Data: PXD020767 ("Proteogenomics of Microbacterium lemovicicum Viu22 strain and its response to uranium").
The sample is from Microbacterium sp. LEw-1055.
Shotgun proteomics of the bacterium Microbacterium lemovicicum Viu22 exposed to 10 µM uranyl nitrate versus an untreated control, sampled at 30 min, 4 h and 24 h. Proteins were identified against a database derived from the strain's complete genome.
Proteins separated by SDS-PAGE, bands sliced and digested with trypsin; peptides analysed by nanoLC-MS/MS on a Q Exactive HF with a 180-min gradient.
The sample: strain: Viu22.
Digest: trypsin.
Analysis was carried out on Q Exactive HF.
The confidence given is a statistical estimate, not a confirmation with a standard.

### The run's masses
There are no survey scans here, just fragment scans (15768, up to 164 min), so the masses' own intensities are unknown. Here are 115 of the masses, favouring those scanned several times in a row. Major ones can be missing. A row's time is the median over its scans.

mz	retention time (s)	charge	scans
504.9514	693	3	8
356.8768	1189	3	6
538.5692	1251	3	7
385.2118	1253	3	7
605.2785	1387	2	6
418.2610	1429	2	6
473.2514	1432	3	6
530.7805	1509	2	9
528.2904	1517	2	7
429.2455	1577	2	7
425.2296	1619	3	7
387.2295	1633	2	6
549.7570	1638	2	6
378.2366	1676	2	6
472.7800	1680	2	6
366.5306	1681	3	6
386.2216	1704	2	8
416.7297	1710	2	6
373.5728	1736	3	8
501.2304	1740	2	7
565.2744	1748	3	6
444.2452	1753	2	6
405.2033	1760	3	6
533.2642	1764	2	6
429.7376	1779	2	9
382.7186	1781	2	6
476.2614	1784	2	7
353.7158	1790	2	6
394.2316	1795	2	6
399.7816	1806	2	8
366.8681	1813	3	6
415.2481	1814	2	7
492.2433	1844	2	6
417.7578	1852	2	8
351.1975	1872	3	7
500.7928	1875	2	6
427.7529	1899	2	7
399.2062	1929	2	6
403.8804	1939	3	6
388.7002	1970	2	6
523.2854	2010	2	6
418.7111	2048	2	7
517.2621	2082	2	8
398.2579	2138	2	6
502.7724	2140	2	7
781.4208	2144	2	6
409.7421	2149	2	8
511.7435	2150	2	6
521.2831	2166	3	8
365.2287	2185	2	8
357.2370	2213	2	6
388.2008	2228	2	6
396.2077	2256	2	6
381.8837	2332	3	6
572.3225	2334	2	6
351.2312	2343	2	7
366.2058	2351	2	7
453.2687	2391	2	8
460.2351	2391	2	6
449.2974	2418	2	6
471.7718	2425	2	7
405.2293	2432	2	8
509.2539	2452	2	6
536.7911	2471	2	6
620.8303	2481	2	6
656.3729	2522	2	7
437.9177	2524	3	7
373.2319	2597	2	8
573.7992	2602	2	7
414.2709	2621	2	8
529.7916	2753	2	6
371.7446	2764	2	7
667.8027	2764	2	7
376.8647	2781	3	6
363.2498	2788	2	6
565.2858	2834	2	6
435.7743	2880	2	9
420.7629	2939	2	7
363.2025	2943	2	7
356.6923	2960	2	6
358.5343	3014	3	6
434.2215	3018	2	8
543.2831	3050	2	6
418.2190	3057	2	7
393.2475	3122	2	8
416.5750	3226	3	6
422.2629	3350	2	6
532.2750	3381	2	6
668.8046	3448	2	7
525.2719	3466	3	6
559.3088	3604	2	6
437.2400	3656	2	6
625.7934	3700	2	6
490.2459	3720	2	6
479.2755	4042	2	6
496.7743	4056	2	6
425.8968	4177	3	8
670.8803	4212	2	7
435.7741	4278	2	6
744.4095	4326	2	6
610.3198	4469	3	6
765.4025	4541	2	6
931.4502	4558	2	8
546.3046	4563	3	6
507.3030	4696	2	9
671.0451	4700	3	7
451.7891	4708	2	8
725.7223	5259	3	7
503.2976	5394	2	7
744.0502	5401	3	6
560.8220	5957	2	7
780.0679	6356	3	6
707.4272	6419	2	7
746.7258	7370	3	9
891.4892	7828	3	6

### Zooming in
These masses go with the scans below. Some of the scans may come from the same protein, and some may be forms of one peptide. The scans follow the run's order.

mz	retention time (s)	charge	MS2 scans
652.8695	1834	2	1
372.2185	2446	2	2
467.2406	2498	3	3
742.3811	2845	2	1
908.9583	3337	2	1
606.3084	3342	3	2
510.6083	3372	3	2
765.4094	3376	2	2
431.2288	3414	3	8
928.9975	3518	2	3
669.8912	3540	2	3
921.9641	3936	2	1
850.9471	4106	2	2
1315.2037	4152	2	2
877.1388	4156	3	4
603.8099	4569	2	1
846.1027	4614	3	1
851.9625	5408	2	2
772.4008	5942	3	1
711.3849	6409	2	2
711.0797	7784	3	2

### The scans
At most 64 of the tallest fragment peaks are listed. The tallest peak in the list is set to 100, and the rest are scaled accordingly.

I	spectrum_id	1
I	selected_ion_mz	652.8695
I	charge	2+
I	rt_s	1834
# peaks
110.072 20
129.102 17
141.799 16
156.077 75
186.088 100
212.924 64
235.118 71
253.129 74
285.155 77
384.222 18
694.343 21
Proposed sequence: GQVVVKPGSVTPH
Estimated probability: 99%
From: Elongation factor Tu (tuf, A0A147F023, Microbacterium testaceum)
Ion assignments: b2 = 186.088 | b3 = 285.155 | y1 = 156.077 | y2 = 253.129 | y2-H2O = 235.118 | y7 = 694.343 | immonium H = 110.072 | b4 = 384.222

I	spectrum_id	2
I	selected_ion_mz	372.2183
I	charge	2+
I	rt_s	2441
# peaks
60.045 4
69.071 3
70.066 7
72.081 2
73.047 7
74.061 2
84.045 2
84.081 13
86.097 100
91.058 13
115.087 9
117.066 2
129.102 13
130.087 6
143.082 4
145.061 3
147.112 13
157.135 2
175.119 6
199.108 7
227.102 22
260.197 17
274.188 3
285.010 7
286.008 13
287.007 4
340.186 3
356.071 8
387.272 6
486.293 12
Proposed sequence: SGIPEIK
Estimated probability: 95%
From: Probable malate:quinone oxidoreductase (mqo, A0A4Y3QKY4, Microbacterium testaceum)
Ion assignments: immonium L/I = 86.097 | internal-PE = 227.102 | y2 = 260.197 | immonium K-NH3 = 84.081 | y1-H2O = 129.102 | y1 = 147.112 | y4 = 486.293 | immonium P = 70.066 | internal-PE-CO = 199.108 | y1-NH3 = 130.087 | a1 = 60.045 | internal-IPE = 340.186 | b2 = 145.061 | a2 = 117.066 | immonium E-H2O = 84.045

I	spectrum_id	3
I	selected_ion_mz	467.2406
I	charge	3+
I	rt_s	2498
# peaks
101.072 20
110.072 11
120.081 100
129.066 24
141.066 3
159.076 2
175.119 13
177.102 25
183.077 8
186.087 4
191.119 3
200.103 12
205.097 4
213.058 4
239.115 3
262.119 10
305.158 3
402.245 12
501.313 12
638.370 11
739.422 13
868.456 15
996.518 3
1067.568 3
Proposed sequence: AGGFAQETHVNIR
Estimated probability: 99%
Ion assignments: immonium F = 120.081 | internal-GF-CO = 177.102 | b2 = 129.066 | a2 = 101.072 | y7 = 868.456 | y1 = 175.119 | y6 = 739.422 | y4 = 501.313 | y3 = 402.245 | internal-AQ = 200.103 | immonium H = 110.072 | y5 = 638.370 | internal-GGF = 262.119 | b3 = 186.087 | internal-GF = 205.097 | y8 = 996.518 | internal-TH = 239.115 | y9 = 1067.568

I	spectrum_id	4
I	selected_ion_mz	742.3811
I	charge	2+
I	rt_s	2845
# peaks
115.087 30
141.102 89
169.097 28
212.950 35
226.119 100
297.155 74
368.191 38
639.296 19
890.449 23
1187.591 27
Proposed sequence: APQAAGVIHTDFEK
Estimated probability: 90%
From: Ribosome-binding ATPase YchF (ychF, A0A147ETC6, Microbacterium testaceum)
Ion assignments: internal-PQ = 226.119 | a2 = 141.102 | b3 = 297.155 | b4 = 368.191 | b2 = 169.097 | y11 = 1187.591 | y5 = 639.296

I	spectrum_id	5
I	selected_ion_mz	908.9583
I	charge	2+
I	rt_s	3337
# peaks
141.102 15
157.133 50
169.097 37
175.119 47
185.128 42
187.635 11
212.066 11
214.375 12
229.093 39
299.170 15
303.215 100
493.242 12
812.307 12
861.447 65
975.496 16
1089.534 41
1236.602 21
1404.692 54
Proposed sequence: ALNNPAFNNPAFQDKR
Estimated probability: 99%
Ion assignments: y2 = 303.215 | y7 = 861.447 | y12 = 1404.692 | a2 = 157.133 | y1 = 175.119 | b2 = 185.128 | y9 = 1089.534 | internal-NN = 229.093 | internal-PA = 169.097 | y10 = 1236.602 | y8 = 975.496 | internal-PA-CO = 141.102 | b3 = 299.170 | b5-NH3 = 493.242

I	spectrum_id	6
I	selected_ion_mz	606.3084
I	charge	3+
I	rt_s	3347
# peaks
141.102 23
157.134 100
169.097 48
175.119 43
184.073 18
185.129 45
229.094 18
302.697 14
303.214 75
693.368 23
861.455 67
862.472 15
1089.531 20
Same neutral mass as scan 5, in a different charge state and at about the same time. The peaks in common include scan 5's b2, y1, y2 and y7.
Proposed sequence: ALNNPAFNNPAFQDKR
Estimated probability: 90%
Ion assignments: a2 = 157.134 | y2 = 303.214 | y7 = 861.455 | internal-PA = 169.097 | b2 = 185.129 | y1 = 175.119 | y5 = 693.368 | internal-PA-CO = 141.102 | internal-NN = 229.094

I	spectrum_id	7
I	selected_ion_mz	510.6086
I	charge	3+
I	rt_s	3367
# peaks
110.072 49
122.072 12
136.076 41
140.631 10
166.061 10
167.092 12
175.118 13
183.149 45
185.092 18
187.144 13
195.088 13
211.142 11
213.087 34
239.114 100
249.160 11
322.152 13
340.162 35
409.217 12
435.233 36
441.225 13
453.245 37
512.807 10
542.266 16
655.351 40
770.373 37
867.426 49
Proposed sequence: THTLPLPDLTHER
Estimated probability: 99%
Ion assignments: b2 = 239.114 | y7 = 867.426 | immonium H = 110.072 | internal-LP-CO = 183.149 | y5 = 655.351 | y6 = 770.373 | b4 = 453.245 | b4-H2O = 435.233 | b3 = 340.162 | internal-PD = 213.087 | internal-PD-CO = 185.092 | y4 = 542.266 | b3-H2O = 322.152 | y1 = 175.118 | y3 = 441.225 | internal-LP = 211.142

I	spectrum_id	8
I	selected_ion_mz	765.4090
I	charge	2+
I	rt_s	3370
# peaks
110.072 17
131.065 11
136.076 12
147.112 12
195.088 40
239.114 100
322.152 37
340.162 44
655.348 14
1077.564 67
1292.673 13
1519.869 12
The same neutral mass as scan 7, at another charge and at about the same time. Recurring here: that scan's b2, b3 and y5.
Proposed sequence: THTLPLPDLTHER
Estimated probability: 90%
Ion assignments: b2 = 239.114 | y9 = 1077.564 | b3 = 340.162 | b3-H2O = 322.152 | immonium H = 110.072 | y5 = 655.348

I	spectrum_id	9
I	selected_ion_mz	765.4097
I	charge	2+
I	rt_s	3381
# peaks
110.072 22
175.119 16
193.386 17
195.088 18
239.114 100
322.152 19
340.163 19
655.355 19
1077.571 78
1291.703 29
Same neutral mass as scan 7, in a different charge state and at about the same time. Recurring here: that scan's b2, b3, y1 and y5.
Proposed sequence: THTLPLPDLTHER
Estimated probability: 90%
Ion assignments: b2 = 239.114 | y9 = 1077.571 | y11 = 1291.703 | immonium H = 110.072 | b3 = 340.163 | y5 = 655.355 | b3-H2O = 322.152 | y1 = 175.119

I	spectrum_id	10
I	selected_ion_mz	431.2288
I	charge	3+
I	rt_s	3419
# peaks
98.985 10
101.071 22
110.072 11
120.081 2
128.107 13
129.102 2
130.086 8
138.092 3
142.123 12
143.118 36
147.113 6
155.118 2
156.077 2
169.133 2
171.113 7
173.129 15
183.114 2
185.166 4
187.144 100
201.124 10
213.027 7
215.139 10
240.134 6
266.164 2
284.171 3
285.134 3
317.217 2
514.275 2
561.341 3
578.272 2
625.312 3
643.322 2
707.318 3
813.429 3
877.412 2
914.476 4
Proposed sequence: TIVTGIEM[Oxidation]FHK
Estimated probability: 99%
Ion assignments: a2 = 187.144 | internal-GI-CO = 143.118 | internal-VT-CO = 173.129 | immonium H = 110.072 | b2 = 215.139 | internal-VT = 201.124 | y1-NH3 = 130.086 | internal-GI = 171.113 | y1 = 147.113 | y8-CH4SO = 914.476 | y2 = 284.171 | internal-FH = 285.134 | y7-CH4SO = 813.429 | y5 = 707.318 | y5-CH4SO = 643.322 | y7 = 877.412 | y4 = 578.272 | y4-CH4SO = 514.275 | internal-VT-H2O = 183.114 | immonium F = 120.081 | y1-H2O = 129.102

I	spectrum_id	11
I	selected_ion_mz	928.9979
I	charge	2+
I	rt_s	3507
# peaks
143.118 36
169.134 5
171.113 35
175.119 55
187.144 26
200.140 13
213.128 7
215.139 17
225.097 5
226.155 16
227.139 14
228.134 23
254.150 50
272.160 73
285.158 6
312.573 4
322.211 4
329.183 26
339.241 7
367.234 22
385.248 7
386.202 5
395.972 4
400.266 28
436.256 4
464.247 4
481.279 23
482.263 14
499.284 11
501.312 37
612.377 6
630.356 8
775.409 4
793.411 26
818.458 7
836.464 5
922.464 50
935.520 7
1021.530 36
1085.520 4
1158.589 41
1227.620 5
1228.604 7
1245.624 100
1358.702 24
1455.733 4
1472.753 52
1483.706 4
Proposed sequence: GITINISHVEYETPKR
Estimated probability: 99%
From: Elongation factor Tu (tuf, A0A147F023, Microbacterium testaceum)
Ion assignments: y10 = 1245.624 | b3 = 272.160 | y1 = 175.119 | y12 = 1472.753 | b3-H2O = 254.150 | y7 = 922.464 | y9 = 1158.589 | y4 = 501.312 | y8 = 1021.530 | a2 = 143.118 | b2 = 171.113 | y3 = 400.266 | y6 = 793.411 | internal-TIN = 329.183 | internal-IT-CO = 187.144 | y11 = 1358.702 | internal-IN = 228.134 | b5-H2O = 481.279 | b4-H2O = 367.234 | internal-IT = 215.139 | internal-PK = 226.155 | b5-NH3 = 482.263 | internal-IN-CO = 200.140 | b5 = 499.284 | y5 = 630.356 | b9 = 935.520 | y10-NH3 = 1228.604 | b4 = 385.248 | b8-H2O = 818.458 | b6 = 612.377 | b8 = 836.464 | internal-SH = 225.097 | b11 = 1227.620 | y12-NH3 = 1455.733 | y6-H2O = 775.409

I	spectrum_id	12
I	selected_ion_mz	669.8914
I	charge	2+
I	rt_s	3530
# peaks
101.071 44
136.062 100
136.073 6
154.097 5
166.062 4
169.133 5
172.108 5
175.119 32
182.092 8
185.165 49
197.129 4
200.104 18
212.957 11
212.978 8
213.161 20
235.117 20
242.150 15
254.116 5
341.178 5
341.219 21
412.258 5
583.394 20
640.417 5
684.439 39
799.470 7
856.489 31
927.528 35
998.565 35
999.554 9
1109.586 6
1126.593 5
Proposed sequence: VIQAAGDTPVLVR
Estimated probability: 99%
From: Aldolase (NS220_16515, A0A147ET74, Microbacterium testaceum)
Ion assignments: a2 = 185.165 | immonium Q = 101.071 | y6 = 684.439 | y9 = 927.528 | y10 = 998.565 | y1 = 175.119 | y8 = 856.489 | b3 = 341.219 | b2 = 213.161 | y5 = 583.394 | internal-QA = 200.104 | internal-IQ = 242.150 | y7 = 799.470 | internal-QA-CO = 172.108 | b4 = 412.258 | internal-PV-CO = 169.133 | internal-PV = 197.129

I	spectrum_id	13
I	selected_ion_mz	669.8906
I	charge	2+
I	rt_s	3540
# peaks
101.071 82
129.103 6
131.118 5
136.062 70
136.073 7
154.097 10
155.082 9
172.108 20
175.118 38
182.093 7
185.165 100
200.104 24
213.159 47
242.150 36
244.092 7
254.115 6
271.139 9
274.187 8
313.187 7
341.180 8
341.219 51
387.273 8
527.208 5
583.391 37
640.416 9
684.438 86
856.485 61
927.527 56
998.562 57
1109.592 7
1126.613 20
The same precursor as scan 12 and at about the same time. Shared peaks include that scan's b2, b3, y1, y5, y6, y8, y9 and y10.
Proposed sequence: VIQAAGDTPVLVR
Estimated probability: 99%
From: Aldolase (NS220_16515, A0A147ET74, Microbacterium testaceum)
Ion assignments: a2 = 185.165 | y6 = 684.438 | immonium Q = 101.071 | y8 = 856.485 | y10 = 998.562 | y9 = 927.527 | b3 = 341.219 | b2 = 213.159 | y1 = 175.118 | y5 = 583.391 | internal-IQ = 242.150 | internal-QA = 200.104 | y11 = 1126.613 | internal-QA-CO = 172.108 | internal-QAA = 271.139 | y2 = 274.187 | y3 = 387.273 | internal-AGD = 244.092 | internal-IQA = 313.187 | y11-NH3 = 1109.592

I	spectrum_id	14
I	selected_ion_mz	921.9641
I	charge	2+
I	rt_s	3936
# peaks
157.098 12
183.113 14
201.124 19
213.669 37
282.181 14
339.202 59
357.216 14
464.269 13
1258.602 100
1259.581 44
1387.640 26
Proposed sequence: GVVTVEPSADELSQAANR
Estimated probability: 60%
Ion assignments: y12 = 1258.602 | b4-H2O = 339.202 | y13 = 1387.640 | internal-VT = 201.124 | internal-VT-H2O = 183.113 | b4 = 357.216 | b2 = 157.098

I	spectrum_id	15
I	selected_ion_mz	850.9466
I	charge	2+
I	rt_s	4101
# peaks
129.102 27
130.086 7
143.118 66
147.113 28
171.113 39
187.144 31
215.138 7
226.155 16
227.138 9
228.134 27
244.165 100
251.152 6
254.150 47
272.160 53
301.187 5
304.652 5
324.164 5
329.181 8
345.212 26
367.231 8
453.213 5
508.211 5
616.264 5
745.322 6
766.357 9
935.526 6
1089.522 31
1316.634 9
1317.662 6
Relative to scan 11, this peptide measures about 156.10 Da lighter. Recurring here: that scan's b2, b3 and b9. Moved by the same mass: that scan's y3 to 244.165 (y2 here), y4 to 345.212 (y3 here), y7 to 766.357 (y6 here), y10 to 1089.522 (y9 here), y12 to 1316.634 (y11 here).
Proposed sequence: GITINISHVEYETPK
Estimated probability: 99%
From: Elongation factor Tu (tuf, A0A147F023, Microbacterium testaceum)
Ion assignments: y2 = 244.165 | a2 = 143.118 | b3 = 272.160 | b3-H2O = 254.150 | b2 = 171.113 | y9 = 1089.522 | internal-IT-CO = 187.144 | y1 = 147.113 | y1-H2O = 129.102 | internal-IN = 228.134 | y3 = 345.212 | y2-H2O = 226.155 | y2-NH3 = 227.138 | y6 = 766.357 | y11 = 1316.634 | internal-TIN = 329.181 | b4-H2O = 367.231 | y1-NH3 = 130.086 | internal-IT = 215.138 | b9 = 935.526 | internal-SHV = 324.164

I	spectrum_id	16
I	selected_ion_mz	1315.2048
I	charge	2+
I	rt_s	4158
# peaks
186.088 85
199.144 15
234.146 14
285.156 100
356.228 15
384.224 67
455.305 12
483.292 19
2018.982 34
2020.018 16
Against scan 1, this peptide measures about 1324.67 Da heavier. Recurring here: that scan's b2, b3 and b4.
Proposed sequence: GQVVVKPGSVTPHTNFEGTAYILSK
Estimated probability: 90%
From: Elongation factor Tu (tuf, A0A147F023, Microbacterium testaceum)
Ion assignments: b3 = 285.156 | b2 = 186.088 | b4 = 384.224 | b5 = 483.292 | a4 = 356.228 | internal-VV = 199.144 | y2 = 234.146

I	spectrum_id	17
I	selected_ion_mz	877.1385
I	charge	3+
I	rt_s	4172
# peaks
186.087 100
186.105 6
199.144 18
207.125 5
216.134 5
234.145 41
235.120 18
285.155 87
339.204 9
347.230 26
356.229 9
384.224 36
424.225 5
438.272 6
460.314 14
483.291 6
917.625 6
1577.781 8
Same neutral mass as scan 16, at another charge and at about the same time. Shared peaks include that scan's b2, b3, b4, b5 and y2.
Proposed sequence: GQVVVKPGSVTPHTNFEGTAYILSK
Estimated probability: 90%
From: Elongation factor Tu (tuf, A0A147F023, Microbacterium testaceum)
Ion assignments: b2 = 186.087 | b3 = 285.155 | y2 = 234.145 | b4 = 384.224 | y3 = 347.230 | internal-PH = 235.120 | internal-VV = 199.144 | y4 = 460.314 | a4 = 356.229 | y14 = 1577.781 | b5 = 483.291 | y2-H2O = 216.134 | internal-PH-CO = 207.125

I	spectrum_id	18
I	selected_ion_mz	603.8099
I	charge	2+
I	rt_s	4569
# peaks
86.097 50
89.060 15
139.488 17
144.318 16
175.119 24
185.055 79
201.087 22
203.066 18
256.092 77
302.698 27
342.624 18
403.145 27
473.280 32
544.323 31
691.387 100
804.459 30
Proposed sequence: DSAEIFAGAGLR
Estimated probability: 75%
Other possibilities: DSAELFAGAGLR - 20%
The I/L forms fit the peaks equally well.
From: Phospho-sugar mutase (NMQ05_06335, A0ACD4B9X1, Microbacterium maritypicum)
Ion assignments under the best match: y7 = 691.387 | b2-H2O = 185.055 | b3-H2O = 256.092 | immonium L/I = 86.097 | y5 = 473.280 | y6 = 544.323 | b4 = 403.145 | y1 = 175.119 | internal-AE = 201.087 | b2 = 203.066

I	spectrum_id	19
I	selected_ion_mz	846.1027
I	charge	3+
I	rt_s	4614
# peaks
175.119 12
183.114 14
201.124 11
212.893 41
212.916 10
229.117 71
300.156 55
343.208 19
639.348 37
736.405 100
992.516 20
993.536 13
Proposed sequence: LDALGVNYYHGELVGAQPPAQPAR
Estimated probability: 90%
Ion assignments: y7 = 736.405 | b2 = 229.117 | b3 = 300.156 | y6 = 639.348 | y10 = 992.516 | y3 = 343.208 | y1 = 175.119 | a2 = 201.124

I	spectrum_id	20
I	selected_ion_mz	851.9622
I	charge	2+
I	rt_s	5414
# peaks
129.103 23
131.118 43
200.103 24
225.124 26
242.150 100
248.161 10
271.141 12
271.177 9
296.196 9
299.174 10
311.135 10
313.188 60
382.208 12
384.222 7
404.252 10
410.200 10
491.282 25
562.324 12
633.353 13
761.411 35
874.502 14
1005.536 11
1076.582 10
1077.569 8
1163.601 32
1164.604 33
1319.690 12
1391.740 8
Proposed sequence: LQAAGVSAMIGAAASGVTK
Estimated probability: 99%
Ion assignments: b2 = 242.150 | b3 = 313.188 | y9 = 761.411 | y13 M+1 = 1164.604 | y13 = 1163.601 | b2-NH3 = 225.124 | y5 = 491.282 | internal-QA = 200.103 | y1-H2O = 129.103 | y10 = 874.502 | y7 = 633.353 | y6 = 562.324 | internal-QAA = 271.141 | y15 = 1319.690 | y11 = 1005.536 | y12 = 1076.582 | y4 = 404.252 | internal-AAGV = 299.174 | y2 = 248.161 | b4 = 384.222

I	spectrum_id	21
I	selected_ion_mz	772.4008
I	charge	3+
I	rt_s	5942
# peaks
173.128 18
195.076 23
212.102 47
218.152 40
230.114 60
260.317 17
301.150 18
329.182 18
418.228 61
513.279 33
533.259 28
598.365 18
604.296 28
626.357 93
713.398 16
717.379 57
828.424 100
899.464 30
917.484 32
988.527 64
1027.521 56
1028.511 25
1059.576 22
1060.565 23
Proposed sequence: RDQLISDAQTQAASILADAEAK
Estimated probability: 99%
Ion assignments: b7 = 828.424 | b5 = 626.357 | y10 = 988.527 | y4 = 418.228 | internal-QT = 230.114 | y7 = 717.379 | b9 = 1027.521 | internal-QT-H2O = 212.102 | y2 = 218.152 | b4 = 513.279 | y9 = 917.484 | b8 = 899.464 | y6 = 604.296 | y5 = 533.259 | y11 = 1059.576 | internal-AQT = 301.150 | y3-H2O = 329.182 | b6 = 713.398

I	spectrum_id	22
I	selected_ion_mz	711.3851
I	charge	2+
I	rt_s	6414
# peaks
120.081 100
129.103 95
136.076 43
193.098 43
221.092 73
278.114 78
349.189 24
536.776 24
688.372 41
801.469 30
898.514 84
Proposed sequence: GYGVFPIGGQWLK
Estimated probability: 90%
From: Probable malate:quinone oxidoreductase (mqo, A0A4Y3QKY4, Microbacterium testaceum)
Ion assignments: immonium F = 120.081 | y1-H2O = 129.103 | y8 = 898.514 | b3 = 278.114 | b2 = 221.092 | a2 = 193.098 | immonium Y = 136.076 | y6 = 688.372 | y7 = 801.469

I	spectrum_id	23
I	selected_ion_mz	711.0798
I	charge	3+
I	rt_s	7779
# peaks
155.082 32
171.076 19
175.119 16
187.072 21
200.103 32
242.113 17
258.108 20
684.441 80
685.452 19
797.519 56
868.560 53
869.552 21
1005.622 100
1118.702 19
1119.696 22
Proposed sequence: GAATSIGEALAALHALPLSIVR
Estimated probability: 90%
Ion assignments: y9 = 1005.622 | y6 = 684.441 | y7 = 797.519 | y8 = 868.560 | b3 = 200.103 | y10 M+1 = 1119.696 | internal-GE = 187.072 | internal-GEA = 258.108 | y10 = 1118.702 | y1 = 175.119

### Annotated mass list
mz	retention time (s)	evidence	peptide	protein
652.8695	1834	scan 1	GQVVVKPGSVTPH	tuf
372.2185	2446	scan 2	SGIPEIK	mqo
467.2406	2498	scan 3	AGGFAQETHVNIR	-
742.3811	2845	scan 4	APQAAGVIHTDFEK	ychF
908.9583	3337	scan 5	ALNNPAFNNPAFQDKR	-
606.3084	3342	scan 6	ALNNPAFNNPAFQDKR	-
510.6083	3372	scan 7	THTLPLPDLTHER	-
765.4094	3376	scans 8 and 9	THTLPLPDLTHER	-
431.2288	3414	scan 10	TIVTGIEM[Oxidation]FHK	-
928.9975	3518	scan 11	GITINISHVEYETPKR	tuf
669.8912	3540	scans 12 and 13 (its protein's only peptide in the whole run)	VIQAAGDTPVLVR	Aldolase (A0A147ET74) (rests on one peptide)
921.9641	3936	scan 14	GVVTVEPSADELSQAANR (uncertain)	-
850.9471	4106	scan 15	GITINISHVEYETPK	tuf
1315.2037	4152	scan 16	GQVVVKPGSVTPHTNFEGTAYILSK	tuf
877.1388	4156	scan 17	GQVVVKPGSVTPHTNFEGTAYILSK	tuf
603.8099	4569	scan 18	DSAEIFAGAGLR (I or L uncertain)	Phospho-sugar mutase (A0ACD4B9X1)
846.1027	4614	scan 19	LDALGVNYYHGELVGAQPPAQPAR	-
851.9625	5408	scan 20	LQAAGVSAMIGAAASGVTK	-
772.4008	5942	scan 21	RDQLISDAQTQAASILADAEAK	-
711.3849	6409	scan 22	GYGVFPIGGQWLK	mqo
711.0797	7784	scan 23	GAATSIGEALAALHALPLSIVR	-

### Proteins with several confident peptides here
- Scans 1, 11, 15, 16 and 17: 4 peptides of Elongation factor Tu (tuf, A0A147F023, Microbacterium testaceum). These scans cover residues 63-78 and 293-317 of its 397 residues.
- Scans 2 and 22: 2 peptides of Probable malate:quinone oxidoreductase (mqo, A0A4Y3QKY4, Microbacterium testaceum). These scans cover residues 251-270 of its 490 residues.